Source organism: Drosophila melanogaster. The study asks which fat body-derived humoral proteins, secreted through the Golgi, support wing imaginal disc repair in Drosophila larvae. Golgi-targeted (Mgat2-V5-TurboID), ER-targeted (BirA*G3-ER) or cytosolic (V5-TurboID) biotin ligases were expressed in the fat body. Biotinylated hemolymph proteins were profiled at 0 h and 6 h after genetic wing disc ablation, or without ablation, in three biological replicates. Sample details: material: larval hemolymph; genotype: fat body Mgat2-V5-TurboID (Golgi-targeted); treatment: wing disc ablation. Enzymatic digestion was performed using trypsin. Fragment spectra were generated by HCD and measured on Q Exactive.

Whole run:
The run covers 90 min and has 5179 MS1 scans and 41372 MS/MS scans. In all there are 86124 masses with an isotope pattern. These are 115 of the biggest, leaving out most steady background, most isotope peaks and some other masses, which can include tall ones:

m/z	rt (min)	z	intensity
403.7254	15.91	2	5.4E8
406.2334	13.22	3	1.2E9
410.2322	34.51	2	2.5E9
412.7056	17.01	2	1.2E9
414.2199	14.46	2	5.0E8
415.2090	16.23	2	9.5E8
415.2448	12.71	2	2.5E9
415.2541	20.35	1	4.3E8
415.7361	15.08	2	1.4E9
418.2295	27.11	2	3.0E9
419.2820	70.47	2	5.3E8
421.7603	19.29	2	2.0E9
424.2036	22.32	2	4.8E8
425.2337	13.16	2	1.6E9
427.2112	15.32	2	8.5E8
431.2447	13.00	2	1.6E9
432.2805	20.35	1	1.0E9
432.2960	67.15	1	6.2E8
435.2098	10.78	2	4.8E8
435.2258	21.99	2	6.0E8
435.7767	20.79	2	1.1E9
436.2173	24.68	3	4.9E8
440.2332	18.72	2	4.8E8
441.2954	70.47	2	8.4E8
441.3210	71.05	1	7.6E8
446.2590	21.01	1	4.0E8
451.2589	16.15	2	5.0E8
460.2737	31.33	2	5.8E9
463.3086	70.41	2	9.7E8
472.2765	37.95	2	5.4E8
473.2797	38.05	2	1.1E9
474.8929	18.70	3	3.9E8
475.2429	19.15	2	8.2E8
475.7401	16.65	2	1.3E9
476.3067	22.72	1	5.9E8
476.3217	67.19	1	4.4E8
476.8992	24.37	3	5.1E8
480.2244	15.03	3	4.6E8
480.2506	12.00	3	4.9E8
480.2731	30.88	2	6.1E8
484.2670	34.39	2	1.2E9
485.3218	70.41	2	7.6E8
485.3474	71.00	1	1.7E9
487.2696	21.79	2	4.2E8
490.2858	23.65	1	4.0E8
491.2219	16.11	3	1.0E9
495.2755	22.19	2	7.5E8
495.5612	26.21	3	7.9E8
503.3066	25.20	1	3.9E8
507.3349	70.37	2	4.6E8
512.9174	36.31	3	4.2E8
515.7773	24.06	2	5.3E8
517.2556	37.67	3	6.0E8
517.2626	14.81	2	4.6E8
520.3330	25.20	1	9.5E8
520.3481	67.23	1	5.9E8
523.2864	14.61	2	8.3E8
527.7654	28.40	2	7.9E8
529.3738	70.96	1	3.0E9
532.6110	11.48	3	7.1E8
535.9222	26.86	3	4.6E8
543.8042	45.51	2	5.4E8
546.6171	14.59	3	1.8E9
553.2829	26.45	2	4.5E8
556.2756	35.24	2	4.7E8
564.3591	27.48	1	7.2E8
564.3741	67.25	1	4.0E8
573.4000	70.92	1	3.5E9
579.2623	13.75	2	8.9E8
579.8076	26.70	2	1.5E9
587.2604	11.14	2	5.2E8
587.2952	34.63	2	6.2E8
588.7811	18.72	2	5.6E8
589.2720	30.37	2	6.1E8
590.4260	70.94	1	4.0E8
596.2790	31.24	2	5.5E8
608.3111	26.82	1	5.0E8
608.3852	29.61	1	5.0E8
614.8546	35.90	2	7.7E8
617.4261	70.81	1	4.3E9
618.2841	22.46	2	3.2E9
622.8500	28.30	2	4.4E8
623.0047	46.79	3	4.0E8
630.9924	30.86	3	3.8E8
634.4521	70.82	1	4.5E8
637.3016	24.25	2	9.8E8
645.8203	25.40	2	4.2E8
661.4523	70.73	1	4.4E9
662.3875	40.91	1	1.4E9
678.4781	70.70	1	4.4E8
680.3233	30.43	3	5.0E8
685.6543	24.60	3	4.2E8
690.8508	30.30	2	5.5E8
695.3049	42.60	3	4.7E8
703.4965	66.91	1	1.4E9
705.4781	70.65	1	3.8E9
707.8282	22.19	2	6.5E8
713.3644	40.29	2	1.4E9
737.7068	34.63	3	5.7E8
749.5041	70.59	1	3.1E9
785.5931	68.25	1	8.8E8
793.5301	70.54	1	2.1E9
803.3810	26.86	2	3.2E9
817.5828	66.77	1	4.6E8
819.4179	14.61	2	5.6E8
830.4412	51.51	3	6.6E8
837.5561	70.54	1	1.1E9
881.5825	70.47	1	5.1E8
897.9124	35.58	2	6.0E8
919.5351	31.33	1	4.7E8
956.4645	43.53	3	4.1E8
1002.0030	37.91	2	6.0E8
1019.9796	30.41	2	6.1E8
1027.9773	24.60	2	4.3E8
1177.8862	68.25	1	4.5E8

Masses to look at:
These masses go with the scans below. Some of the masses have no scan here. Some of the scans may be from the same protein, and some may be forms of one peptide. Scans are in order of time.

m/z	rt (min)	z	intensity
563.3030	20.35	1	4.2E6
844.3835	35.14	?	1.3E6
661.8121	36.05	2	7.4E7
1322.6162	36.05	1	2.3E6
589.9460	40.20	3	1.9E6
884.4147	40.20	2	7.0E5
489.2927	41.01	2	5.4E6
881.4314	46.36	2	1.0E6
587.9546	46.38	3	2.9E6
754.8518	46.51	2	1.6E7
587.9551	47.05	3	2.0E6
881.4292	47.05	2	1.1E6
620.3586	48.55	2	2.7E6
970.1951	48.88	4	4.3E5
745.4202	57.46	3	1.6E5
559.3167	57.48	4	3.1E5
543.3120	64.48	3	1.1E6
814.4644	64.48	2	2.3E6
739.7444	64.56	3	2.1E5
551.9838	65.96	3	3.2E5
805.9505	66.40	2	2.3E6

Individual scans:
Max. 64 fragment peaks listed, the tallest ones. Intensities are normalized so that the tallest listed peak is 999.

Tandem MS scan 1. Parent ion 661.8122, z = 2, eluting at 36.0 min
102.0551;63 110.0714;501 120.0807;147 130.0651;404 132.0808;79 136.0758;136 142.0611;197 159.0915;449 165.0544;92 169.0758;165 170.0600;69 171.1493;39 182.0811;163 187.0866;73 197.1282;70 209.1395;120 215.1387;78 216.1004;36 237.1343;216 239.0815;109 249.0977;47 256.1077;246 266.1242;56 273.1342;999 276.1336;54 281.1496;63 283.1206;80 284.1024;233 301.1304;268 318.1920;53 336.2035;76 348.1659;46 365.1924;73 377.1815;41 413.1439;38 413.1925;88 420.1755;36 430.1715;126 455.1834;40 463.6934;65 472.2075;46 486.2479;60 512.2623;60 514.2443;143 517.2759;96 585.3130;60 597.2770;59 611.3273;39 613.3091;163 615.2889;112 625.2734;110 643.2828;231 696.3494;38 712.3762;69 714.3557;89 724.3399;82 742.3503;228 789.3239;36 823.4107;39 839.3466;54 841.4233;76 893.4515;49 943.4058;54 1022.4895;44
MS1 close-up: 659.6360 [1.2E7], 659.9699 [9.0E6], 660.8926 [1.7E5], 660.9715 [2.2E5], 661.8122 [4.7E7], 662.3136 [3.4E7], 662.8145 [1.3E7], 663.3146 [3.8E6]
Peak labels: 182.0811 [y(1)+]; 281.1496 [y(2)+]; 517.2759 [y(4)+]; 893.4515 [y(7)+]; 1022.4895 [y(8)+]; 301.1304 [b(2)+]; 430.1715 [b(3)+]; 943.4058 [b(7)+]; 472.2075 [b(7)++]; 283.1206 [b(2)-H2O+]; 284.1024 [b(2)-NH3+]; 413.1439 [b(3)-NH3+]; 789.3239 [b(6)-NH3+]; 463.6934 [b(7)-NH3++]; 273.1342 [a(2)+]; 209.1395 [HV-CO internal]; 237.1343 [HV internal]; 266.1242 [QH internal]; 276.1336 [FQ internal]; 336.2035 [HVV internal]; 365.1924 [QHV internal]; 377.1815 [TFQ internal]; 413.1925 [FQH internal]; 512.2623 [FQHV internal]; 514.2443 [TFQH internal]; 102.0551 [immonium E]; 110.0714 [immonium H]; 120.0807 [immonium F]; 136.0758 [immonium Y]; 159.0915 [immonium W]
ID: NWETFQHVVY
Reliability: high, 95%

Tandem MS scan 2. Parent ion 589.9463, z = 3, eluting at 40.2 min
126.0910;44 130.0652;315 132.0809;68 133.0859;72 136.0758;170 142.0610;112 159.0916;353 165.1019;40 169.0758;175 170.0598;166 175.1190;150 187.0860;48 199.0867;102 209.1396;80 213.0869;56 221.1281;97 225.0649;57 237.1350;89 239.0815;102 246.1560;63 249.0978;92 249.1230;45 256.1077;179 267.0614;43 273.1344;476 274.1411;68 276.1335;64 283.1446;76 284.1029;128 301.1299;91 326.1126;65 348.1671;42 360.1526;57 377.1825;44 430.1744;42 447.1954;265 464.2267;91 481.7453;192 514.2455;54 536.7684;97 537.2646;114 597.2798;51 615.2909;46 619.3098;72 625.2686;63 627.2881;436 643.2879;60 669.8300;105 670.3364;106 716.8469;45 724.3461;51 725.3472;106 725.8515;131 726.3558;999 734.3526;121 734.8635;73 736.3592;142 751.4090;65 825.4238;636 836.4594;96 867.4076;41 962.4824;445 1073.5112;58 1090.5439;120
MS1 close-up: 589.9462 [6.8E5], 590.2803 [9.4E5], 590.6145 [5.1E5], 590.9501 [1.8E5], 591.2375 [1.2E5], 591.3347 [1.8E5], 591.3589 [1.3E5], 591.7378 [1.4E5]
Compared with scan 1, the neutral mass is about 445.21 Da heavier. Recurring here: scan 1's b(2)+ and b(3)+. Moved by the same mass: that scan's y(1)+ to 627.2881 (y(4)+ here), y(2)+ to 726.3558 (y(5)+ here), y(4)+ to 962.4824 (y(7)+ here).
Peak labels: 175.1190 [y(1)+]; 246.1560 [y(2)+]; 464.2267 [y(3)+]; 627.2881 [y(4)+]; 726.3558 [y(5)+]; 825.4238 [y(6)+]; 962.4824 [y(7)+]; 481.7453 [y(7)++]; 1090.5439 [y(8)+]; 619.3098 [y(9)++]; 669.8300 [y(10)++]; 734.3526 [y(11)++]; 301.1299 [b(2)+]; 430.1744 [b(3)+]; 447.1954 [y(3)-NH3+]; 1073.5112 [y(8)-NH3+]; 537.2646 [y(8)-NH3++]; 725.3472 [y(11)-H2O++]; 284.1029 [b(2)-NH3+]; 273.1344 [a(2)+]; 209.1396 [HV-CO internal]; 221.1281 [TF-CO internal]; 237.1350 [HV internal]; 249.1230 [TF internal]; 276.1335 [FQ internal]; 377.1825 [TFQ internal]; 136.0758 [immonium Y]; 159.0916 [immonium W]; 670.3364 [y(10)++ 13C]; 725.8515 [y(11)-H2O++ 13C]
ID: NWETFQHVVYW(+31.99)AR
Reliability: high, 90%

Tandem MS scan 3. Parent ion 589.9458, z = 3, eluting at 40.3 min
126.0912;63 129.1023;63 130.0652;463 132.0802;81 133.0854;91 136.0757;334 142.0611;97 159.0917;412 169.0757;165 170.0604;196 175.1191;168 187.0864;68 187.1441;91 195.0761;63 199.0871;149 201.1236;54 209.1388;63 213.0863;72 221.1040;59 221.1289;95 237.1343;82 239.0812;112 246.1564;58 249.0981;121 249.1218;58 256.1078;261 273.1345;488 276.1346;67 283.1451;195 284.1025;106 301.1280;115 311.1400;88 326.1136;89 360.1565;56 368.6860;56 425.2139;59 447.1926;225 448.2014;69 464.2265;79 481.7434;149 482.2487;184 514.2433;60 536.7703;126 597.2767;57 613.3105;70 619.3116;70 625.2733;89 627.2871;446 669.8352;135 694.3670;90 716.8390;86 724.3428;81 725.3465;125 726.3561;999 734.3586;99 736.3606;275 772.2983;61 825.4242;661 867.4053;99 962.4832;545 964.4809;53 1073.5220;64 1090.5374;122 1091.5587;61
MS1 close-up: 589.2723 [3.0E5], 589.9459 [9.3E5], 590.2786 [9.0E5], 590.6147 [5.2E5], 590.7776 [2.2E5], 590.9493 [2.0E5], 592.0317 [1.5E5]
The same precursor as scan 2 and at about the same time. Shared peaks include scan 2's y(5)+, y(6)+, y(7)+, y(7)++, y(8)+, y(9)++, y(10)++ and y(11)++.
Peak labels: 175.1191 [y(1)+]; 246.1564 [y(2)+]; 464.2265 [y(3)+]; 627.2871 [y(4)+]; 726.3561 [y(5)+]; 825.4242 [y(6)+]; 962.4832 [y(7)+]; 481.7434 [y(7)++]; 1090.5374 [y(8)+]; 619.3116 [y(9)++]; 669.8352 [y(10)++]; 734.3586 [y(11)++]; 301.1280 [b(2)+]; 447.1926 [y(3)-NH3+]; 1073.5220 [y(8)-NH3+]; 725.3465 [y(11)-H2O++]; 284.1025 [b(2)-NH3+]; 273.1345 [a(2)+]; 209.1388 [HV-CO internal]; 221.1289 [TF-CO internal]; 237.1343 [HV internal]; 249.1218 [TF internal]; 276.1346 [FQ internal]; 514.2433 [TFQH internal]; 136.0757 [immonium Y]; 159.0917 [immonium W]
ID: NWETFQHVVYW(+31.99)AR
Reliability: high, 90%

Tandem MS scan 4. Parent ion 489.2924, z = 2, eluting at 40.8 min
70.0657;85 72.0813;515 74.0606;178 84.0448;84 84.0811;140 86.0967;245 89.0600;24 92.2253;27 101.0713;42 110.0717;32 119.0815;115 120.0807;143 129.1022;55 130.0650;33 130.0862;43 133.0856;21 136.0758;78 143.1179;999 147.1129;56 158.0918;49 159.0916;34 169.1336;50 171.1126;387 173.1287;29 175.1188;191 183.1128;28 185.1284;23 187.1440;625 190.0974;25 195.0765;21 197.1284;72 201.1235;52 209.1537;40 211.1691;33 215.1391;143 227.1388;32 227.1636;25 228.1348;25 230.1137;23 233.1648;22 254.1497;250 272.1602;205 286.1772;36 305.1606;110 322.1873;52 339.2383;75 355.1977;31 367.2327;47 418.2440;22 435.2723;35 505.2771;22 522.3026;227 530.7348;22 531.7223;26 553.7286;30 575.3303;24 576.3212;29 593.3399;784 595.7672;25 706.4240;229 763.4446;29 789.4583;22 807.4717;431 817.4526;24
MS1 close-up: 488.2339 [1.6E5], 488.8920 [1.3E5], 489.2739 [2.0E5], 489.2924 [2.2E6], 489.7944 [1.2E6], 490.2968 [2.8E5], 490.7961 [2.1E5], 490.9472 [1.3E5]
Peak labels: 175.1188 [y(1)+]; 322.1873 [y(2)+]; 435.2723 [y(3)+]; 522.3026 [y(4)+]; 593.3399 [y(5)+]; 706.4240 [y(6)+]; 807.4717 [y(7)+]; 171.1126 [b(2)+]; 272.1602 [b(3)+]; 158.0918 [y(1)-NH3+]; 305.1606 [y(2)-NH3+]; 418.2440 [y(3)-NH3+]; 505.2771 [y(4)-NH3+]; 575.3303 [y(5)-H2O+]; 789.4583 [y(7)-H2O+]; 254.1497 [b(3)-H2O+]; 367.2327 [b(4)-H2O+]; 143.1179 [a(2)+]; 173.1287 [VT-CO internal]; 183.1128 [VT-H2O internal]; 185.1284 [IA internal]; 187.1440 [TI-CO internal]; 197.1284 [TI-H2O internal]; 201.1235 [VT internal]; 215.1391 [TI internal]; 286.1772 [TIA internal]; 72.0813 [immonium V]; 74.0606 [immonium T]; 86.0967 [immonium L/I]; 120.0807 [immonium F]
ID: AVTIASLFR
Reliability: very high, 99%

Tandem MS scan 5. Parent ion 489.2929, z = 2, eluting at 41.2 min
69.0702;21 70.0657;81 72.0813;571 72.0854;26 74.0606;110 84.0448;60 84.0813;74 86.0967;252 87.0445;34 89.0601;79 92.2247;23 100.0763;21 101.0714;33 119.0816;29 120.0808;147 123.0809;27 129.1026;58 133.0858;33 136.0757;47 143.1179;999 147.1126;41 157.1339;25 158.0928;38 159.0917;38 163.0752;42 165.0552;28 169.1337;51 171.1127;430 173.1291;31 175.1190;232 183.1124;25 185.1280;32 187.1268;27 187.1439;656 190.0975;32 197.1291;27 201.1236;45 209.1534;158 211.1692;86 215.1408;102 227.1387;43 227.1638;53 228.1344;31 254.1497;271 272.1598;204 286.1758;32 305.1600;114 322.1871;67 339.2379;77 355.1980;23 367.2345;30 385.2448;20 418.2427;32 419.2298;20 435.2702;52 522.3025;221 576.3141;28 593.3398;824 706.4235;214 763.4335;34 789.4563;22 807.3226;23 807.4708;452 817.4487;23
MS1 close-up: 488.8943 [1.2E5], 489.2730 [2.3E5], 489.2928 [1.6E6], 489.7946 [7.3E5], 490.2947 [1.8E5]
Same precursor as scan 4 and at about the same time. The peaks in common include that scan's b(3)+, y(1)+, y(2)+, y(3)+, y(4)+, y(5)+, y(6)+ and y(7)+.
Peak labels: 175.1190 [y(1)+]; 322.1871 [y(2)+]; 435.2702 [y(3)+]; 522.3025 [y(4)+]; 593.3398 [y(5)+]; 706.4235 [y(6)+]; 807.4708 [y(7)+]; 171.1127 [b(2)+]; 272.1598 [b(3)+]; 385.2448 [b(4)+]; 158.0928 [y(1)-NH3+]; 305.1600 [y(2)-NH3+]; 418.2427 [y(3)-NH3+]; 576.3141 [y(5)-NH3+]; 789.4563 [y(7)-H2O+]; 254.1497 [b(3)-H2O+]; 367.2345 [b(4)-H2O+]; 143.1179 [a(2)+]; 157.1339 [IA-CO internal]; 173.1291 [VT-CO internal]; 183.1124 [VT-H2O internal]; 185.1280 [IA internal]; 187.1439 [TI-CO internal]; 197.1291 [TI-H2O internal]; 201.1236 [VT internal]; 215.1408 [TI internal]; 286.1758 [TIA internal]; 419.2298 [ASLF internal]; 72.0813 [immonium V]; 74.0606 [immonium T]; 86.0967 [immonium L/I]; 120.0808 [immonium F]
ID: AVTIASLFR
Reliability: very high, 99%

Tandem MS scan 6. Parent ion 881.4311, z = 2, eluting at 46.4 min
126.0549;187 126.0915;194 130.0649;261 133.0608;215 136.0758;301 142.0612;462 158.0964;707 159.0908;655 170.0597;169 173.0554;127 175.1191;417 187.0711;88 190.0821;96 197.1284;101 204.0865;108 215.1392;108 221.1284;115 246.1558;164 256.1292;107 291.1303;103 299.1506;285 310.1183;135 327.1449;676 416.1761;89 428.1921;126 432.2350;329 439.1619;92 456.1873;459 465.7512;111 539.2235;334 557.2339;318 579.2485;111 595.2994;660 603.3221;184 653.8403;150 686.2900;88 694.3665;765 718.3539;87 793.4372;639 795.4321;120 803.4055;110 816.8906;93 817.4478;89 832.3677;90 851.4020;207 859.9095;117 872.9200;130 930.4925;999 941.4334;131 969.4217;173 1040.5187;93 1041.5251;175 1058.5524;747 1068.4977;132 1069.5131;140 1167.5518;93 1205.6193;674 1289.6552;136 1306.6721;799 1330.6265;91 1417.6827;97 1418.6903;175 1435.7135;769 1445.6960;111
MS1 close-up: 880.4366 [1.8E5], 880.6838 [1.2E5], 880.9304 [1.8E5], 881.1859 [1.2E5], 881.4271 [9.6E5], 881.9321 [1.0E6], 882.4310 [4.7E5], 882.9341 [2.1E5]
Peak labels: 175.1191 [y(1)+]; 246.1558 [y(2)+]; 432.2350 [y(3)+]; 595.2994 [y(4)+]; 694.3665 [y(5)+]; 793.4372 [y(6)+]; 930.4925 [y(7)+]; 465.7512 [y(7)++]; 1058.5524 [y(8)+]; 1205.6193 [y(9)+]; 603.3221 [y(9)++]; 1306.6721 [y(10)+]; 653.8403 [y(10)++]; 1435.7135 [y(11)+]; 718.3539 [y(11)++]; 327.1449 [b(2)+]; 456.1873 [b(3)+]; 557.2339 [b(4)+]; 832.3677 [b(6)+]; 969.4217 [b(7)+]; 1068.4977 [b(8)+]; 1167.5518 [b(9)+]; 1330.6265 [b(10)+]; 1041.5251 [y(8)-NH3+]; 1289.6552 [y(10)-NH3+]; 1418.6903 [y(11)-NH3+]; 310.1183 [b(2)-NH3+]; 439.1619 [b(3)-NH3+]; 539.2235 [b(4)-H2O+]; 686.2900 [b(5)-H2O+]; 299.1506 [a(2)+]; 428.1921 [a(3)+]; 941.4334 [a(7)+]; 872.9200 [p-NH3++]; 136.0758 [immonium Y]; 159.0908 [immonium W]
ID: (+26.02)-NWETFQHVVYWAR
Reliability: moderate, 65%
Runners-up: something unlisted - very low, 35%

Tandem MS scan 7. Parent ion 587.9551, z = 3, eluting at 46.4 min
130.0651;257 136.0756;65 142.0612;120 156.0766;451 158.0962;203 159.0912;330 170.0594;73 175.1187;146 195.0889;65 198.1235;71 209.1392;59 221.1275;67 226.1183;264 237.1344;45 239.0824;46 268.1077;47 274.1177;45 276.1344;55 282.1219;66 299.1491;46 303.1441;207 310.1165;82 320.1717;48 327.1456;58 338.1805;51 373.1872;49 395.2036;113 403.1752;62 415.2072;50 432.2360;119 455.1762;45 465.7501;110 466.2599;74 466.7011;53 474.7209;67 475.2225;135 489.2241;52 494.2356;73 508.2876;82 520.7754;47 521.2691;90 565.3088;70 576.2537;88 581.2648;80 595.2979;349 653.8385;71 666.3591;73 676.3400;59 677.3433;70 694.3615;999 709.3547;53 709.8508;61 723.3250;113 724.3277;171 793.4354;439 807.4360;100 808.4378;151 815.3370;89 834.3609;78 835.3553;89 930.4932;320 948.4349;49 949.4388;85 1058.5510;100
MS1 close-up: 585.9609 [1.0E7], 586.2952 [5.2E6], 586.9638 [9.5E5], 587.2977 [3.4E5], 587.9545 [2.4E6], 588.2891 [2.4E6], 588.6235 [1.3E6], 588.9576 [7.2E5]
Peak labels: 175.1187 [y(1)+]; 432.2360 [y(3)+]; 595.2979 [y(4)+]; 694.3615 [y(5)+]; 793.4354 [y(6)+]; 930.4932 [y(7)+]; 465.7501 [y(7)++]; 1058.5510 [y(8)+]; 653.8385 [y(10)++]; 327.1456 [b(2)+]; 415.2072 [y(3)-NH3+]; 677.3433 [y(5)-NH3+]; 521.2691 [y(8)-NH3++]; 709.3547 [y(11)-H2O++]; 709.8508 [y(11)-NH3++]; 310.1165 [b(2)-NH3+]; 815.3370 [b(6)-NH3+]; 299.1491 [a(2)+]; 209.1392 [HV-CO internal]; 237.1344 [HV internal]; 276.1344 [FQ internal]; 136.0756 [immonium Y]; 159.0912 [immonium W]
ID: (+26.02)-NWETFQHVVYWAR
Reliability: moderate, 80%
Runners-up: something unlisted - very low, 20%

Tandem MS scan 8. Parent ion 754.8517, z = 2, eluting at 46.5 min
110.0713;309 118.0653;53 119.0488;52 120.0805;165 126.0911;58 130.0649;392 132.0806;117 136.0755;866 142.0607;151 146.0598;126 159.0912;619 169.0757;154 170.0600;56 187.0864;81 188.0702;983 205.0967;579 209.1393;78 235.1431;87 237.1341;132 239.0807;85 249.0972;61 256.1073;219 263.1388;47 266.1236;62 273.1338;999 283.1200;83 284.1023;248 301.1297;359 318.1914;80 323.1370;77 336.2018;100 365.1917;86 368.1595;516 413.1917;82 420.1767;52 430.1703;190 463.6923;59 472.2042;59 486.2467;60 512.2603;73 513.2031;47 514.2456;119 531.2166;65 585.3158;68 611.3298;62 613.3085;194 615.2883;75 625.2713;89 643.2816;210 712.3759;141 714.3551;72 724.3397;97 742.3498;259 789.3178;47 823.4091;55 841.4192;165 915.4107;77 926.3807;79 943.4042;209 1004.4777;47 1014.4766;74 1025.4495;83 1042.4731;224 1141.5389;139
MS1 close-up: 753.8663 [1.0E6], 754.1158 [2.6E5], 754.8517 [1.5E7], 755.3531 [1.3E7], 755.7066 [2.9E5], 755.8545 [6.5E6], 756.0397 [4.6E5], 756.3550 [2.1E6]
Against scan 1, the neutral mass is about 186.08 Da heavier. Shared peaks include scan 1's b(2)+, b(3)+, b(7)+ and b(7)++. Shifted by that mass: scan 1's y(1)+ to 368.1595 (y(2)+ here).
Peak labels: 205.0967 [y(1)+]; 368.1595 [y(2)+]; 301.1297 [b(2)+]; 430.1703 [b(3)+]; 531.2166 [b(4)+]; 943.4042 [b(7)+]; 472.2042 [b(7)++]; 1042.4731 [b(8)+]; 1141.5389 [b(9)+]; 187.0864 [y(1)-H2O+]; 283.1200 [b(2)-H2O+]; 284.1023 [b(2)-NH3+]; 513.2031 [b(4)-H2O+]; 789.3178 [b(6)-NH3+]; 926.3807 [b(7)-NH3+]; 463.6923 [b(7)-NH3++]; 1025.4495 [b(8)-NH3+]; 273.1338 [a(2)+]; 915.4107 [a(7)+]; 1014.4766 [a(8)+]; 209.1393 [HV-CO internal]; 235.1431 [VY-CO internal]; 237.1341 [HV internal]; 263.1388 [VY internal]; 266.1236 [QH internal]; 336.2018 [HVV internal]; 365.1917 [QHV internal]; 413.1917 [FQH internal]; 512.2603 [FQHV internal]; 110.0713 [immonium H]; 120.0805 [immonium F]; 136.0755 [immonium Y]; 159.0912 [immonium W]
ID: NWETFQHVVYW
Reliability: very high, 99%

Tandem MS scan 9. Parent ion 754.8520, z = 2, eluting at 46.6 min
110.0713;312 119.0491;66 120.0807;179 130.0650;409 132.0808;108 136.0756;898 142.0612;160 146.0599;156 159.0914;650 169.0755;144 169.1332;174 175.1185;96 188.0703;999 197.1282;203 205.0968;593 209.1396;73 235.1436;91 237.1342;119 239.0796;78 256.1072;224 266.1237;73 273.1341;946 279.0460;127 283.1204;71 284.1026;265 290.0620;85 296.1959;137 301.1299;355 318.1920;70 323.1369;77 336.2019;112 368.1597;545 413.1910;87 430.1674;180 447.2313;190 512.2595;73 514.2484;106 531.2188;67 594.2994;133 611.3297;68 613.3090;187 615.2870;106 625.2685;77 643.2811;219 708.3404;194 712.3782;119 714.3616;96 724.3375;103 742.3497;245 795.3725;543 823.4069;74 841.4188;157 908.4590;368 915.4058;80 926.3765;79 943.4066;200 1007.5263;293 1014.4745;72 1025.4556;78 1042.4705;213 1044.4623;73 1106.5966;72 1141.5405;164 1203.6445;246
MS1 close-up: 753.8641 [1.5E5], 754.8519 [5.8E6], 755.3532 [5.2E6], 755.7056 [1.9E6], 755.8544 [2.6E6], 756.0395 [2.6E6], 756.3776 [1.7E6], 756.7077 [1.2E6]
Same precursor as scan 8 and at about the same time. Recurring here: scan 8's b(2)+, b(3)+, b(4)+, b(7)+, b(8)+, b(9)+, y(1)+ and y(2)+.
Peak labels: 205.0968 [y(1)+]; 368.1597 [y(2)+]; 301.1299 [b(2)+]; 430.1674 [b(3)+]; 531.2188 [b(4)+]; 943.4066 [b(7)+]; 1042.4705 [b(8)+]; 1141.5405 [b(9)+]; 283.1204 [b(2)-H2O+]; 284.1026 [b(2)-NH3+]; 926.3765 [b(7)-NH3+]; 273.1341 [a(2)+]; 915.4058 [a(7)+]; 1014.4745 [a(8)+]; 209.1396 [HV-CO internal]; 237.1342 [HV internal]; 266.1237 [QH internal]; 336.2019 [HVV internal]; 413.1910 [FQH internal]; 512.2595 [FQHV internal]; 110.0713 [immonium H]; 120.0807 [immonium F]; 136.0756 [immonium Y]; 159.0914 [immonium W]
ID: NWETFQHVVYW
Reliability: very high, 99%

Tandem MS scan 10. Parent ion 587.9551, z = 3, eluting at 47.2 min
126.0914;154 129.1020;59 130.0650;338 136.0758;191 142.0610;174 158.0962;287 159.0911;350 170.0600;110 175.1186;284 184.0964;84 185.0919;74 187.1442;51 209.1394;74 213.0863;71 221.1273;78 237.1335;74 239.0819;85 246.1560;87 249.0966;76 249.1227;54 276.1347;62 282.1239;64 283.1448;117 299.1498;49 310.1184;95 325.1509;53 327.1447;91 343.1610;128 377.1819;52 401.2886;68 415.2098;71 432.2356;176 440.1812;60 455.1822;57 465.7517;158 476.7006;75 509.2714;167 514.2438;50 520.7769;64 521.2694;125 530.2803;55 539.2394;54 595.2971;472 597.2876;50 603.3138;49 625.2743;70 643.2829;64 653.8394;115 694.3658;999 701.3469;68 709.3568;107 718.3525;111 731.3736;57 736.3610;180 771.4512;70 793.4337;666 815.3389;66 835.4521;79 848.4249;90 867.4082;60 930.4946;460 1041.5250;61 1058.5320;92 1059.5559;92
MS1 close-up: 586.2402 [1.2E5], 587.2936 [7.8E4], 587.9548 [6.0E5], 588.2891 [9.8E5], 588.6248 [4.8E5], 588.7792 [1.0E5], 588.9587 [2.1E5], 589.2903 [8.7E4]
Peak labels: 175.1186 [y(1)+]; 246.1560 [y(2)+]; 432.2356 [y(3)+]; 595.2971 [y(4)+]; 694.3658 [y(5)+]; 793.4337 [y(6)+]; 930.4946 [y(7)+]; 465.7517 [y(7)++]; 603.3138 [y(9)++]; 653.8394 [y(10)++]; 718.3525 [y(11)++]; 327.1447 [b(2)+]; 415.2098 [y(3)-NH3+]; 1041.5250 [y(8)-NH3+]; 521.2694 [y(8)-NH3++]; 709.3568 [y(11)-H2O++]; 310.1184 [b(2)-NH3+]; 815.3389 [b(6)-NH3+]; 476.7006 [b(7)-NH3++]; 299.1498 [a(2)+]; 209.1394 [HV-CO internal]; 221.1273 [TF-CO internal]; 237.1335 [HV internal]; 249.1227 [TF internal]; 276.1347 [FQ internal]; 377.1819 [TFQ internal]; 514.2438 [TFQH internal]; 136.0758 [immonium Y]; 159.0911 [immonium W]
ID: (+26.02)-NWETFQHVVYWAR
Reliability: high, 85%
Runners-up: something unlisted - very low, 15%

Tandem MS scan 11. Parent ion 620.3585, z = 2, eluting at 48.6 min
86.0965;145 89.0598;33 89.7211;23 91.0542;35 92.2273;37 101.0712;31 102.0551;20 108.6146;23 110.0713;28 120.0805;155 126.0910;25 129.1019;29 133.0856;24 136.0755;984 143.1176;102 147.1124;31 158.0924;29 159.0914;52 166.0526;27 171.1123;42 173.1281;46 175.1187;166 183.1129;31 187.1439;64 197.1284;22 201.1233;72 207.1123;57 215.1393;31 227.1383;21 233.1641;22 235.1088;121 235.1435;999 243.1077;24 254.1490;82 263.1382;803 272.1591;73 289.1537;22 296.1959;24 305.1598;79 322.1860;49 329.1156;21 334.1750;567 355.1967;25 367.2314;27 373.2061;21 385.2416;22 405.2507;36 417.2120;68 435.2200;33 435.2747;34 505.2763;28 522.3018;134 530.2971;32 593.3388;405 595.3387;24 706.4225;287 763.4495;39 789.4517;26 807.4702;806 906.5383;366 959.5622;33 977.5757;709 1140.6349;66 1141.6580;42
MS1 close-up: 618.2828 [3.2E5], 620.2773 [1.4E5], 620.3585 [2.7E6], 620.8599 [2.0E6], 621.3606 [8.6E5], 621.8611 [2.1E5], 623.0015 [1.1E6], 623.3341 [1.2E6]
Against scan 5, this peptide measures about 262.13 Da heavier. Recurring here: that scan's y(1)+, y(2)+, y(3)+, y(4)+, y(5)+, y(6)+ and y(7)+.
Peak labels: 175.1187 [y(1)+]; 322.1860 [y(2)+]; 435.2747 [y(3)+]; 522.3018 [y(4)+]; 593.3388 [y(5)+]; 706.4225 [y(6)+]; 807.4702 [y(7)+]; 906.5383 [y(8)+]; 977.5757 [y(9)+]; 1140.6349 [y(10)+]; 263.1382 [b(2)+]; 334.1750 [b(3)+]; 158.0924 [y(1)-NH3+]; 305.1598 [y(2)-NH3+]; 505.2763 [y(4)-NH3+]; 789.4517 [y(7)-H2O+]; 959.5622 [y(9)-H2O+]; 235.1435 [a(2)+]; 143.1176 [AV-CO internal]; 171.1123 [AV internal]; 173.1281 [VT-CO internal]; 183.1129 [VT-H2O internal]; 187.1439 [TI-CO internal]; 197.1284 [TI-H2O internal]; 201.1233 [VT internal]; 207.1123 [YA-CO internal]; 215.1393 [TI internal]; 235.1088 [YA internal]; 254.1490 [AVT-H2O internal]; 272.1591 [AVT internal]; 373.2061 [TIAS internal]; 385.2416 [AVTI internal]; 435.2200 [YAVT internal]; 86.0965 [immonium L/I]; 120.0805 [immonium F]; 136.0755 [immonium Y]
ID: VYAVTIASLFR
Reliability: very high, 99%

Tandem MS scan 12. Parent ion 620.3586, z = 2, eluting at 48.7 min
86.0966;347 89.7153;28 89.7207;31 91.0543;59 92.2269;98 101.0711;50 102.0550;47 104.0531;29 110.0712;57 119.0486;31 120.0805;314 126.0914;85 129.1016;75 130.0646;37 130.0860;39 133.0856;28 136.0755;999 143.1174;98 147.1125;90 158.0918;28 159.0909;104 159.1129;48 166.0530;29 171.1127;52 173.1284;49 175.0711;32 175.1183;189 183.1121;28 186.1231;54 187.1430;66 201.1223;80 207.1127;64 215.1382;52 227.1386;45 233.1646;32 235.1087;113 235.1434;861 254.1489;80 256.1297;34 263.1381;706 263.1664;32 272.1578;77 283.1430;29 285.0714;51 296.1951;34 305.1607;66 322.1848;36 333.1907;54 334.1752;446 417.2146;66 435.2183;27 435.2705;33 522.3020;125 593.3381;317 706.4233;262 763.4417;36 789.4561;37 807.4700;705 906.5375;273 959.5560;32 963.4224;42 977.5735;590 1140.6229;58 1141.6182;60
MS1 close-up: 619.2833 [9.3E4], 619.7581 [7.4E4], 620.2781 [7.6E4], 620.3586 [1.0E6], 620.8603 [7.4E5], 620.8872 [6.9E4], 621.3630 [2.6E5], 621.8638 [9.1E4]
Same precursor as scan 11 and at about the same time. The peaks in common include that scan's y(2)+, y(3)+, y(4)+, y(5)+, y(6)+, y(7)+, y(8)+ and y(9)+.
Peak labels: 175.1183 [y(1)+]; 322.1848 [y(2)+]; 435.2705 [y(3)+]; 522.3020 [y(4)+]; 593.3381 [y(5)+]; 706.4233 [y(6)+]; 807.4700 [y(7)+]; 906.5375 [y(8)+]; 977.5735 [y(9)+]; 263.1381 [b(2)+]; 334.1752 [b(3)+]; 158.0918 [y(1)-NH3+]; 305.1607 [y(2)-NH3+]; 789.4561 [y(7)-H2O+]; 959.5560 [y(9)-H2O+]; 235.1434 [a(2)+]; 143.1174 [AV-CO internal]; 171.1127 [AV internal]; 173.1284 [VT-CO internal]; 183.1121 [VT-H2O internal]; 187.1430 [TI-CO internal]; 201.1223 [VT internal]; 207.1127 [YA-CO internal]; 215.1382 [TI internal]; 235.1087 [YA internal]; 254.1489 [AVT-H2O internal]; 272.1578 [AVT internal]; 86.0966 [immonium L/I]; 120.0805 [immonium F]; 136.0755 [immonium Y]
ID: VYAVTIASLFR
Reliability: very high, 99%

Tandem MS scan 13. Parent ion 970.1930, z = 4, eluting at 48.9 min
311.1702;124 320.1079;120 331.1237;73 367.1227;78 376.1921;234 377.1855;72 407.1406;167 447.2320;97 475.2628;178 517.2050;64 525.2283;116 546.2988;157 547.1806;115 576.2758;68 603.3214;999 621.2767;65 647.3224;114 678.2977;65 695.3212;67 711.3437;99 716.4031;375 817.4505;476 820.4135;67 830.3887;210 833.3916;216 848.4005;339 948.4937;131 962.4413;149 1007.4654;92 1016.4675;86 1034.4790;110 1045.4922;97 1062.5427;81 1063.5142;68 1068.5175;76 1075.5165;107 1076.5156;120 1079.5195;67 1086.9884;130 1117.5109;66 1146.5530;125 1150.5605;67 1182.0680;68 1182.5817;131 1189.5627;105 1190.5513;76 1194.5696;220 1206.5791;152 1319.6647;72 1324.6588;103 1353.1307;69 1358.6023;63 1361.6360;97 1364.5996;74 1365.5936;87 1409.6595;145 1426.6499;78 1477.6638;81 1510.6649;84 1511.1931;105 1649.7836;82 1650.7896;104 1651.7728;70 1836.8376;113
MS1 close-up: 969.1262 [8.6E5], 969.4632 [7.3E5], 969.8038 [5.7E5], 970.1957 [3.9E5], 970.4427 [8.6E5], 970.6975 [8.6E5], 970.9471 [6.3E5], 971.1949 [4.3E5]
Peak labels: 447.2320 [y(3)+]; 576.2758 [y(4)+]; 647.3224 [y(5)+]; 833.3916 [y(6)+]; 962.4413 [y(7)+]; 1075.5165 [y(8)+]; 1146.5530 [y(9)+]; 1361.6360 [y(11)+]; 1086.9884 [y(17)++]; 1426.6499 [y(22)++]; 1510.6649 [y(24)++]; 1007.4654 [y(24)+++]; 547.1806 [b(5)+]; 1651.7728 [b(28)++]; 1076.5156 [y(8)+ 13C]
ID: DDMQGVVLPAHYEIHPW(+15.99)SYFDSQALEWAEHYK
Reliability: low, 40%
Runners-up: something unlisted - low, 60%

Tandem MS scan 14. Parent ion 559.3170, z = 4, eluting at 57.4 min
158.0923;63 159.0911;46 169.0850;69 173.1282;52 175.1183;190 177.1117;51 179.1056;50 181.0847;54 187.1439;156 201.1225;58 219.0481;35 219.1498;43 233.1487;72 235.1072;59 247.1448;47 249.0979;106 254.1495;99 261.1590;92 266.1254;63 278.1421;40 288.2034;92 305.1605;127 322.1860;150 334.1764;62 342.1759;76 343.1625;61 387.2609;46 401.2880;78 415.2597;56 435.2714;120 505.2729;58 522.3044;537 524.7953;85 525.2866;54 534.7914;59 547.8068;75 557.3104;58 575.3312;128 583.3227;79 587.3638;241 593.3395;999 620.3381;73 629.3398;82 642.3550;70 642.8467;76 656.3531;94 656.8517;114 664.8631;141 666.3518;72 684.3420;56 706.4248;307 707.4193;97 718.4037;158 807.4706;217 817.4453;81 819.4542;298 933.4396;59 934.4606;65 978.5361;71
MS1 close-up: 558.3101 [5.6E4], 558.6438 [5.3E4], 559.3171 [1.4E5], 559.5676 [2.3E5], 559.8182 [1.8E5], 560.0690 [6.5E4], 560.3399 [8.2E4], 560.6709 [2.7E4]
Relative to scan 12, this peptide measures about 994.54 Da heavier. The peaks in common include scan 12's y(1)+, y(2)+, y(3)+, y(4)+, y(5)+, y(6)+ and y(7)+.
Peak labels: 175.1183 [y(1)+]; 322.1860 [y(2)+]; 435.2714 [y(3)+]; 522.3044 [y(4)+]; 593.3395 [y(5)+]; 706.4248 [y(6)+]; 807.4706 [y(7)+]; 266.1254 [b(2)+]; 547.8068 [b(9)++]; 629.3398 [b(10)++]; 664.8631 [b(11)++]; 158.0923 [y(1)-NH3+]; 305.1605 [y(2)-NH3+]; 505.2729 [y(4)-NH3+]; 575.3312 [y(5)-H2O+]; 249.0979 [b(2)-NH3+]; 620.3381 [b(10)-H2O++]; 656.3531 [b(11)-NH3++]; 173.1282 [VT-CO internal]; 201.1225 [VT internal]; 219.1498 [FV-CO internal]; 235.1072 [YA internal]; 247.1448 [FV internal]; 261.1590 [LF internal]; 334.1764 [VYA internal]; 656.8517 [b(11)-NH3++ 13C]
ID: QHVNKQLFVYAVTIASLFR
Reliability: very high, 99%

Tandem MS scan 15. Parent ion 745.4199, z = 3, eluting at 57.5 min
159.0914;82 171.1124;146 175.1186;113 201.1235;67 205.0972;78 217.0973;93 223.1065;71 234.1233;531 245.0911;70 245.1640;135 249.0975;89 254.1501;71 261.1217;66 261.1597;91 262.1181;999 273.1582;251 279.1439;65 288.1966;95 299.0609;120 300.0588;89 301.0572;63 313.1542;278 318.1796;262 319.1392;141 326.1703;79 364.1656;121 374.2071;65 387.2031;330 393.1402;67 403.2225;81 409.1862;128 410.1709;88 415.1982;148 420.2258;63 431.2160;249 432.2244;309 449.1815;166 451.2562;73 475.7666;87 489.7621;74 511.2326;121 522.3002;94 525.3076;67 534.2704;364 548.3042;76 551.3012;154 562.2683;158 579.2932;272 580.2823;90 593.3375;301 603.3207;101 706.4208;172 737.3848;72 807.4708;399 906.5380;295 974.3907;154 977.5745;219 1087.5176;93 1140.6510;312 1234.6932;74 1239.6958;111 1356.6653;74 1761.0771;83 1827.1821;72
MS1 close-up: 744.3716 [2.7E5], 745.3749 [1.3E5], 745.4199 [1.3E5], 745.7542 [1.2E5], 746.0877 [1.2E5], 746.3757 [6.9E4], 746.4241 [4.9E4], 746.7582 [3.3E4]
Same neutral mass as scan 14, in a different charge state and at about the same time. Shared peaks include scan 14's y(1)+, y(4)+, y(5)+, y(6)+ and y(7)+.
Peak labels: 175.1186 [y(1)+]; 522.3002 [y(4)+]; 593.3375 [y(5)+]; 706.4208 [y(6)+]; 807.4708 [y(7)+]; 906.5380 [y(8)+]; 977.5745 [y(9)+]; 1140.6510 [y(10)+]; 1239.6958 [y(11)+]; 249.0975 [b(2)-NH3+]; 489.7621 [b(8)-NH3++]
ID: QHVNKQLFVYAVTIASLFR
Reliability: very high, 99%

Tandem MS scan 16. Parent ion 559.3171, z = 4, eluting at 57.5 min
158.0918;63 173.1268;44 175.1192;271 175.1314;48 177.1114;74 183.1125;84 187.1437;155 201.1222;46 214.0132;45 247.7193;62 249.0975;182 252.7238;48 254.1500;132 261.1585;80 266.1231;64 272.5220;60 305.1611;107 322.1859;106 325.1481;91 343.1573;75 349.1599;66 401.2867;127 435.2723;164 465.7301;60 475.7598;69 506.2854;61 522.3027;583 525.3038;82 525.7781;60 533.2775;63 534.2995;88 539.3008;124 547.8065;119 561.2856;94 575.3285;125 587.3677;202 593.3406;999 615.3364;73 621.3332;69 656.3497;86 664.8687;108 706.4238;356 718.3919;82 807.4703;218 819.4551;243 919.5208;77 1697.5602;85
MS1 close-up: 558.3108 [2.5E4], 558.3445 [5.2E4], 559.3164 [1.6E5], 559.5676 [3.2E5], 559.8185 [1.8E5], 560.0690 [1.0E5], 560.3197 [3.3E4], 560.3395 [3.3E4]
Same precursor as scan 14 and at about the same time. Recurring here: scan 14's b(11)++, y(1)+, y(2)+, y(3)+, y(4)+, y(5)+, y(6)+ and y(7)+.
Peak labels: 175.1192 [y(1)+]; 322.1859 [y(2)+]; 435.2723 [y(3)+]; 522.3027 [y(4)+]; 593.3406 [y(5)+]; 706.4238 [y(6)+]; 807.4703 [y(7)+]; 266.1231 [b(2)+]; 547.8065 [b(9)++]; 664.8687 [b(11)++]; 158.0918 [y(1)-NH3+]; 305.1611 [y(2)-NH3+]; 575.3285 [y(5)-H2O+]; 249.0975 [b(2)-NH3+]; 539.3008 [b(9)-NH3++]; 656.3497 [b(11)-NH3++]; 173.1268 [VT-CO internal]; 183.1125 [VT-H2O internal]; 201.1222 [VT internal]; 261.1585 [LF internal]
ID: QHVNKQLFVYAVTIASLFR
Reliability: very high, 99%

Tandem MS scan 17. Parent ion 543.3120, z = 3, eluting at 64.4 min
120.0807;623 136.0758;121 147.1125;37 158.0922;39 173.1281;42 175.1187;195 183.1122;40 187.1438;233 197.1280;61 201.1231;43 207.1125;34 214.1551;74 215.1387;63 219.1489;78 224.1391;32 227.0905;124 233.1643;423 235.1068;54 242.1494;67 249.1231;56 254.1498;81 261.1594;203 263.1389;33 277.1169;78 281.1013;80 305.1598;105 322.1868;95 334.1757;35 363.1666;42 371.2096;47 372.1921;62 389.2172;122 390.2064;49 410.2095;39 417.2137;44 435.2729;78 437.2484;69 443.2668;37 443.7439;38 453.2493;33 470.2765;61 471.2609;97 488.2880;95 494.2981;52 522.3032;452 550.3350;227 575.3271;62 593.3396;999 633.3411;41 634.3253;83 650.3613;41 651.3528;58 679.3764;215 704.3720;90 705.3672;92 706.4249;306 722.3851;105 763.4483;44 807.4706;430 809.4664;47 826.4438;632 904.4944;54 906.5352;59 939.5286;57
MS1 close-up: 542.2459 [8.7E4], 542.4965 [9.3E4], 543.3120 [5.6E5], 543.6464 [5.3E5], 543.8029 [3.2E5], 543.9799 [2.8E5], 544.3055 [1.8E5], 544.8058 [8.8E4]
Against scan 12, the neutral mass is about 388.21 Da heavier. Recurring here: that scan's y(1)+, y(2)+, y(3)+, y(4)+, y(5)+, y(6)+, y(7)+ and y(8)+. Shifted by that mass: that scan's b(2)+ to 651.3528 (b(5)+ here), b(3)+ to 722.3851 (b(6)+ here).
Peak labels: 175.1187 [y(1)+]; 322.1868 [y(2)+]; 435.2729 [y(3)+]; 522.3032 [y(4)+]; 593.3396 [y(5)+]; 706.4249 [y(6)+]; 807.4706 [y(7)+]; 906.5352 [y(8)+]; 242.1494 [b(2)+]; 389.2172 [b(3)+]; 488.2880 [b(4)+]; 651.3528 [b(5)+]; 722.3851 [b(6)+]; 158.0922 [y(1)-NH3+]; 305.1598 [y(2)-NH3+]; 575.3271 [y(5)-H2O+]; 224.1391 [b(2)-H2O+]; 371.2096 [b(3)-H2O+]; 372.1921 [b(3)-NH3+]; 470.2765 [b(4)-H2O+]; 471.2609 [b(4)-NH3+]; 633.3411 [b(5)-H2O+]; 634.3253 [b(5)-NH3+]; 704.3720 [b(6)-H2O+]; 904.4944 [b(8)-H2O+]; 214.1551 [a(2)+]; 173.1281 [VT-CO internal]; 183.1122 [VT-H2O internal]; 187.1438 [TI-CO internal]; 197.1280 [TI-H2O internal]; 201.1231 [VT internal]; 207.1125 [YA-CO internal]; 215.1387 [TI internal]; 235.1068 [YA internal]; 263.1389 [VY internal]; 334.1757 [VYA internal]; 410.2095 [FVY internal]; 120.0807 [immonium F]; 136.0758 [immonium Y]
ID: QLFVYAVTIASLFR
Reliability: very high, 99%
Another precursor seems to contribute: FLFEIVYR (2+, m/z 543.80): 261.1594 [b(2)+]; 437.2484 [y(3)+]; 550.3350 [y(4)+]; 679.3764 [y(5)+]; 826.4438 [y(6)+]; 939.5286 [y(7)+]

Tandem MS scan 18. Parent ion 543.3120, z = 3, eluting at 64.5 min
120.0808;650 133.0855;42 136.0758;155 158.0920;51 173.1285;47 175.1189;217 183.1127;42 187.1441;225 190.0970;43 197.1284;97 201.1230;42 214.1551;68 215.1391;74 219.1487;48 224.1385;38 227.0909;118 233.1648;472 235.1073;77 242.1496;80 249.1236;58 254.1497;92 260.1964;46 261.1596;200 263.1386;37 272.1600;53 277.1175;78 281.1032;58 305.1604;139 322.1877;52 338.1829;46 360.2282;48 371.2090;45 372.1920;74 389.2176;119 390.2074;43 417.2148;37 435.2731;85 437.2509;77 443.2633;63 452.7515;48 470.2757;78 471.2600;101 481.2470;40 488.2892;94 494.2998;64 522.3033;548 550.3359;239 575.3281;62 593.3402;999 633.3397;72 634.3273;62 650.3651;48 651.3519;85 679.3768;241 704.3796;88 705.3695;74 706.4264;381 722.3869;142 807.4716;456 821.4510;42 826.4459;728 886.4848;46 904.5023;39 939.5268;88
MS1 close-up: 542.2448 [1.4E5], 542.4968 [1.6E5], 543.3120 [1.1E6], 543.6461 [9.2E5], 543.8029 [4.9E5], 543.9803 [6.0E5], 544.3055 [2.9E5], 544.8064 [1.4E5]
The same precursor as scan 17 and at about the same time. Recurring here: that scan's b(6)+, y(1)+, y(2)+, y(3)+, y(4)+, y(5)+, y(6)+ and y(7)+.
Peak labels: 175.1189 [y(1)+]; 322.1877 [y(2)+]; 435.2731 [y(3)+]; 522.3033 [y(4)+]; 593.3402 [y(5)+]; 706.4264 [y(6)+]; 807.4716 [y(7)+]; 242.1496 [b(2)+]; 389.2176 [b(3)+]; 488.2892 [b(4)+]; 651.3519 [b(5)+]; 722.3869 [b(6)+]; 821.4510 [b(7)+]; 158.0920 [y(1)-NH3+]; 305.1604 [y(2)-NH3+]; 575.3281 [y(5)-H2O+]; 224.1385 [b(2)-H2O+]; 371.2090 [b(3)-H2O+]; 372.1920 [b(3)-NH3+]; 470.2757 [b(4)-H2O+]; 471.2600 [b(4)-NH3+]; 633.3397 [b(5)-H2O+]; 634.3273 [b(5)-NH3+]; 704.3796 [b(6)-H2O+]; 214.1551 [a(2)+]; 173.1285 [VT-CO internal]; 183.1127 [VT-H2O internal]; 187.1441 [TI-CO internal]; 197.1284 [TI-H2O internal]; 201.1230 [VT internal]; 215.1391 [TI internal]; 235.1073 [YA internal]; 254.1497 [AVT-H2O internal]; 263.1386 [VY internal]; 272.1600 [AVT internal]; 360.2282 [LFV internal]; 481.2470 [FVYA internal]; 120.0808 [immonium F]; 136.0758 [immonium Y]
ID: QLFVYAVTIASLFR
Reliability: very high, 99%
Another precursor seems to contribute: FLFEIVYR (2+, m/z 543.80): 261.1596 [b(2)+]; 338.1829 [y(2)+]; 437.2509 [y(3)+]; 550.3359 [y(4)+]; 679.3768 [y(5)+]; 826.4459 [y(6)+]; 939.5268 [y(7)+]

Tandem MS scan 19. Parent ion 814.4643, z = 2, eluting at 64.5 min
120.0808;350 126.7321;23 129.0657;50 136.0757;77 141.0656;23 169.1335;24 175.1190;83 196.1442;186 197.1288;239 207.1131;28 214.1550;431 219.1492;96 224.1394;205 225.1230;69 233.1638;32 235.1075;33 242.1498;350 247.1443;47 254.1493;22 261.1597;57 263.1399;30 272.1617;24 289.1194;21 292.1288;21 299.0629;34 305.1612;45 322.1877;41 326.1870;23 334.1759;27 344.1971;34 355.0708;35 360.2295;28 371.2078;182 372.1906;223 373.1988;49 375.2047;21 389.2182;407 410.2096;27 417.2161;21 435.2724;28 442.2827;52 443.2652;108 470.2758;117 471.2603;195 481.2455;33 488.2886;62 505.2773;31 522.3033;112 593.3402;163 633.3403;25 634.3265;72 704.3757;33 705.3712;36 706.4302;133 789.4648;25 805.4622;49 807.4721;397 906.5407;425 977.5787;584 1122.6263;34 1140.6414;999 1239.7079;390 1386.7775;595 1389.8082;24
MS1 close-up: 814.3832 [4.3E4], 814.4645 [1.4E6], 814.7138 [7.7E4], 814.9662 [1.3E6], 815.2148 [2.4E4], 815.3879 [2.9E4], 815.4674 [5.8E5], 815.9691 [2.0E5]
The same neutral mass as scan 17, at another charge and at about the same time. The peaks in common include that scan's y(1)+, y(2)+, y(3)+, y(4)+, y(5)+, y(6)+, y(7)+ and y(8)+.
Peak labels: 175.1190 [y(1)+]; 322.1877 [y(2)+]; 435.2724 [y(3)+]; 522.3033 [y(4)+]; 593.3402 [y(5)+]; 706.4302 [y(6)+]; 807.4721 [y(7)+]; 906.5407 [y(8)+]; 977.5787 [y(9)+]; 1140.6414 [y(10)+]; 1239.7079 [y(11)+]; 1386.7775 [y(12)+]; 242.1498 [b(2)+]; 389.2182 [b(3)+]; 488.2886 [b(4)+]; 305.1612 [y(2)-NH3+]; 505.2773 [y(4)-NH3+]; 789.4648 [y(7)-H2O+]; 1122.6263 [y(10)-H2O+]; 224.1394 [b(2)-H2O+]; 225.1230 [b(2)-NH3+]; 371.2078 [b(3)-H2O+]; 372.1906 [b(3)-NH3+]; 470.2758 [b(4)-H2O+]; 471.2603 [b(4)-NH3+]; 633.3403 [b(5)-H2O+]; 634.3265 [b(5)-NH3+]; 704.3757 [b(6)-H2O+]; 214.1550 [a(2)+]; 805.4622 [p-H2O++]; 207.1131 [YA-CO internal]; 219.1492 [FV-CO internal]; 233.1638 [LF-CO internal]; 235.1075 [YA internal]; 247.1443 [FV internal]; 254.1493 [AVT-H2O internal]; 261.1597 [LF internal]; 263.1399 [VY internal]; 272.1617 [AVT internal]; 334.1759 [VYA internal]; 360.2295 [LFV internal]; 410.2096 [FVY internal]; 481.2455 [FVYA internal]; 120.0808 [immonium F]; 136.0757 [immonium Y]
ID: QLFVYAVTIASLFR
Reliability: very high, 99%

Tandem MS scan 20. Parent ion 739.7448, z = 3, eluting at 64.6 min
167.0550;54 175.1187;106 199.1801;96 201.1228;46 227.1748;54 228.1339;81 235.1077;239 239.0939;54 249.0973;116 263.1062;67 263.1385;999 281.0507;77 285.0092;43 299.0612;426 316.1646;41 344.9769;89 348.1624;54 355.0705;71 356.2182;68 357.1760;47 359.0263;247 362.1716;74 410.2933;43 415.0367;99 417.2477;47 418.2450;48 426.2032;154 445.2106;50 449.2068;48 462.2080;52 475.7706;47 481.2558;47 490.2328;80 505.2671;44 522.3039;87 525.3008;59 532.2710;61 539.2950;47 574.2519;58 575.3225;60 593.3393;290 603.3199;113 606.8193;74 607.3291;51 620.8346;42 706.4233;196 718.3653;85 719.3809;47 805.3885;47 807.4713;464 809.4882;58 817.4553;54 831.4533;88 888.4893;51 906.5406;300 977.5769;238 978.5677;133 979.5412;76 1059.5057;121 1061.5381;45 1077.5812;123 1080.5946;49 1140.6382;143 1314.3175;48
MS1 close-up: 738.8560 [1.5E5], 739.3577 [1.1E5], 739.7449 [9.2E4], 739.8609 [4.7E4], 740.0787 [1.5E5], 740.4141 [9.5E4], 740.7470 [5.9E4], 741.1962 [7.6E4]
Relative to scan 15, the neutral mass is about 17.03 Da lighter. Shared peaks include that scan's y(1)+, y(4)+, y(5)+, y(6)+, y(7)+, y(8)+, y(9)+ and y(10)+.
Peak labels: 175.1187 [y(1)+]; 522.3039 [y(4)+]; 593.3393 [y(5)+]; 706.4233 [y(6)+]; 807.4713 [y(7)+]; 906.5406 [y(8)+]; 977.5769 [y(9)+]; 1140.6382 [y(10)+]; 249.0973 [b(2)+]; 348.1624 [b(3)+]; 462.2080 [b(4)+]; 718.3653 [b(6)+]; 831.4533 [b(7)+]; 1077.5812 [b(9)+]; 539.2950 [b(9)++]; 418.2450 [y(3)-NH3+]
ID: (-17.03)-QHVNKQLFVYAVTIASLFR
Reliability: very high, 99%

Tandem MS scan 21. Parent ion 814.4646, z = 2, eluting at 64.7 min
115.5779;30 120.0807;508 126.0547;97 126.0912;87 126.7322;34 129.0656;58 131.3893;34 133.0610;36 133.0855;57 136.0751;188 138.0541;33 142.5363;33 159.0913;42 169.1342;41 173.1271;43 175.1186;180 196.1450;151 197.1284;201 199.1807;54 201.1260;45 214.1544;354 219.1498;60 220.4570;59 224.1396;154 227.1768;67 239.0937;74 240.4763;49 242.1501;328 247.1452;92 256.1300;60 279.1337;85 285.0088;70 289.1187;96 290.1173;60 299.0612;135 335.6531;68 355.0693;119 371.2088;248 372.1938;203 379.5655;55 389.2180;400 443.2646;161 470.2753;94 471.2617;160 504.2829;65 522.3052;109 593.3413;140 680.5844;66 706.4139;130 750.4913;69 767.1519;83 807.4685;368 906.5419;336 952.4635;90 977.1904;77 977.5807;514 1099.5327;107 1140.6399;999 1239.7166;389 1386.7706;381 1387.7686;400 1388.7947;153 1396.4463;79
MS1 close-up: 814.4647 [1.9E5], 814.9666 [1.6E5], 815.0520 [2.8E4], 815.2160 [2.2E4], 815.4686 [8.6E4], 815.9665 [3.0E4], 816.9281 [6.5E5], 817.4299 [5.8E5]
The same neutral mass as scan 17, at another charge and at about the same time. Recurring here: scan 17's b(2)+, b(3)+, y(1)+, y(4)+, y(5)+, y(6)+, y(7)+ and y(8)+.
Peak labels: 175.1186 [y(1)+]; 522.3052 [y(4)+]; 593.3413 [y(5)+]; 706.4139 [y(6)+]; 807.4685 [y(7)+]; 906.5419 [y(8)+]; 977.5807 [y(9)+]; 1140.6399 [y(10)+]; 1239.7166 [y(11)+]; 1386.7706 [y(12)+]; 242.1501 [b(2)+]; 389.2180 [b(3)+]; 224.1396 [b(2)-H2O+]; 371.2088 [b(3)-H2O+]; 372.1938 [b(3)-NH3+]; 470.2753 [b(4)-H2O+]; 471.2617 [b(4)-NH3+]; 214.1544 [a(2)+]; 219.1498 [FV-CO internal]; 247.1452 [FV internal]; 120.0807 [immonium F]; 136.0751 [immonium Y]; 1387.7686 [y(12)+ 13C]
ID: QLFVYAVTIASLFR
Reliability: very high, 99%

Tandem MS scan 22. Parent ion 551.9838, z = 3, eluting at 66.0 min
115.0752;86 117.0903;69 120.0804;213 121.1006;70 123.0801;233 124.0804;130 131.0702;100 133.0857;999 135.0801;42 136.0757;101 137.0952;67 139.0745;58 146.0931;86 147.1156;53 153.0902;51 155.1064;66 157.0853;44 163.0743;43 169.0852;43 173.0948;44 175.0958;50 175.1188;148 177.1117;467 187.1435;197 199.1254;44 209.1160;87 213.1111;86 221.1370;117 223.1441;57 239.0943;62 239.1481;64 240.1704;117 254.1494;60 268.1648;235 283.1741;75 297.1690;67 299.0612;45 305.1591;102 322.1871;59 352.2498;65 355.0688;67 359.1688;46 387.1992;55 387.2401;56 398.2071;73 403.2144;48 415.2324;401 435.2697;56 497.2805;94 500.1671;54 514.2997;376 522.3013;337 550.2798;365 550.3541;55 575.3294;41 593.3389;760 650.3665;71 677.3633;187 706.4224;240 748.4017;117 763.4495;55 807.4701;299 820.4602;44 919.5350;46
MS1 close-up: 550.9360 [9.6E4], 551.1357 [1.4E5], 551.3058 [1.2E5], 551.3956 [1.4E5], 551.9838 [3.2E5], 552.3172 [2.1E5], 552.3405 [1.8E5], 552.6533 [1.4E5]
Compared with scan 21, the neutral mass is about 26.01 Da heavier. The peaks in common include that scan's y(1)+, y(4)+, y(5)+, y(6)+ and y(7)+. Moved by the same mass: scan 21's b(2)+ to 268.1648, b(3)+ to 415.2324.
Peak labels: 175.1188 [y(1)+]; 322.1871 [y(2)+]; 435.2697 [y(3)+]; 522.3013 [y(4)+]; 593.3389 [y(5)+]; 706.4224 [y(6)+]; 807.4701 [y(7)+]; 268.1648 [b(2)+]; 415.2324 [b(3)+]; 514.2997 [b(4)+]; 677.3633 [b(5)+]; 748.4017 [b(6)+]; 305.1591 [y(2)-NH3+]; 575.3294 [y(5)-H2O+]; 398.2071 [b(3)-NH3+]; 240.1704 [a(2)+]; 387.2401 [a(3)+]; 120.0804 [immonium F]; 136.0757 [immonium Y]
ID: (+26.02)-QLFVYAVTIASLFR
Reliability: high, 90%

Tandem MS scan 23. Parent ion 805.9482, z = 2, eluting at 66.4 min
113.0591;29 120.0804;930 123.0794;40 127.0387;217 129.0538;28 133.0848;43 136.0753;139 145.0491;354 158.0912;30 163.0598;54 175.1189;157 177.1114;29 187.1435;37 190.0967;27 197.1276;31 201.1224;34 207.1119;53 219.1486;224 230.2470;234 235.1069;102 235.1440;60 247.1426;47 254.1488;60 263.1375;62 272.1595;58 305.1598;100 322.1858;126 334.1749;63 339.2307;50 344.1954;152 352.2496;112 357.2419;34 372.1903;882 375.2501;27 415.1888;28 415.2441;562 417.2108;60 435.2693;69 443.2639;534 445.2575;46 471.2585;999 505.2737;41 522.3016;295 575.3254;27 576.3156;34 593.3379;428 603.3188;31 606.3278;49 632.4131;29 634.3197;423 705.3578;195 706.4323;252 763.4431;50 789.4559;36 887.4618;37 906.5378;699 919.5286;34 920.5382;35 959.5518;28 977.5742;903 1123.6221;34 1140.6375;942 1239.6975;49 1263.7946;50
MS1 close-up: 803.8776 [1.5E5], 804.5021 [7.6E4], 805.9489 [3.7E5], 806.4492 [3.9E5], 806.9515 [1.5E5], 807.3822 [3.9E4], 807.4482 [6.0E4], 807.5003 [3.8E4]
Relative to scan 19, the neutral mass is about 17.03 Da lighter. Shared peaks include that scan's y(2)+, y(3)+, y(4)+, y(5)+, y(8)+, y(9)+, y(10)+ and y(11)+. Shifted by that mass: that scan's b(3)+ to 372.1903, b(4)+ to 471.2585.
Peak labels: 175.1189 [y(1)+]; 322.1858 [y(2)+]; 435.2693 [y(3)+]; 522.3016 [y(4)+]; 593.3379 [y(5)+]; 906.5378 [y(8)+]; 977.5742 [y(9)+]; 1140.6375 [y(10)+]; 1239.6975 [y(11)+]; 372.1903 [b(3)+]; 471.2585 [b(4)+]; 634.3197 [b(5)+]; 705.3578 [b(6)+]; 158.0912 [y(1)-NH3+]; 305.1598 [y(2)-NH3+]; 505.2737 [y(4)-NH3+]; 575.3254 [y(5)-H2O+]; 576.3156 [y(5)-NH3+]; 789.4559 [y(7)-H2O+]; 445.2575 [y(8)-NH3++]; 207.1119 [b(2)-H2O+]; 887.4618 [b(8)-H2O+]; 197.1276 [a(2)+]; 344.1954 [a(3)+]; 443.2639 [a(4)+]; 606.3278 [a(5)+]; 201.1224 [VT internal]; 219.1486 [FV-CO internal]; 235.1069 [YA internal]; 235.1440 [VY-CO internal]; 247.1426 [FV internal]; 254.1488 [AVT-H2O internal]; 263.1375 [VY internal]; 272.1595 [AVT internal]; 334.1749 [VYA internal]; 120.0804 [immonium F]; 136.0753 [immonium Y]
ID: (-17.03)-QLFVYAVTIASLFR
Reliability: very high, 99%

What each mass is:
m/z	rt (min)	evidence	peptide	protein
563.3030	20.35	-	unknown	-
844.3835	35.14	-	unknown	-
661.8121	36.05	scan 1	NWETFQHVVY	Lsp2
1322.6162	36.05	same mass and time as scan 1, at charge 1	NWETFQHVVY	Lsp2
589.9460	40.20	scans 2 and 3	NWETFQHVVYW(+31.99)AR	Lsp2
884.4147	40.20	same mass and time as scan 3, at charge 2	NWETFQHVVYW(+31.99)AR	Lsp2
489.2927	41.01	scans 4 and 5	AVTIASLFR	Lsp2
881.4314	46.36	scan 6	(+26.02)-NWETFQHVVYWAR (uncertain)	Lsp2, if the peptide is right
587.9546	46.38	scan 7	(+26.02)-NWETFQHVVYWAR (uncertain)	Lsp2, if the peptide is right
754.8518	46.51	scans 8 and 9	NWETFQHVVYW	Lsp2
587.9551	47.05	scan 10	(+26.02)-NWETFQHVVYWAR	Lsp2
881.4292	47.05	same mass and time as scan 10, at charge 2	(+26.02)-NWETFQHVVYWAR	Lsp2
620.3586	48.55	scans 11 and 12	VYAVTIASLFR	Lsp2
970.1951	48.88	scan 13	DDMQGVVLPAHYEIHPW(+15.99)SYFDSQALEWAEHYK (only a guess)	Lsp2, if the peptide is right
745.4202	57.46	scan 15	QHVNKQLFVYAVTIASLFR	Lsp2
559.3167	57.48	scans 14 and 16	QHVNKQLFVYAVTIASLFR	Lsp2
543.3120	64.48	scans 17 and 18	QLFVYAVTIASLFR	Lsp2
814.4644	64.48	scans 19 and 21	QLFVYAVTIASLFR	Lsp2
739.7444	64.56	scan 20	(-17.03)-QHVNKQLFVYAVTIASLFR	Lsp2
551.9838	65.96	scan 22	(+26.02)-QLFVYAVTIASLFR	Lsp2
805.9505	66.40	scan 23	(-17.03)-QLFVYAVTIASLFR	Lsp2

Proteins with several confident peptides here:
- Scans 1, 2, 3, 4, 5, 8, 9, 10, 11, 12, 14, 15, 16, 17, 18, 19, 20, 21, 22 and 23: 7 peptides of Larval serum protein 2 (Lsp2, Q24388). These scans cover residues 120-151 of its 701 residues. Scans 6, 7 and 13 may belong here too.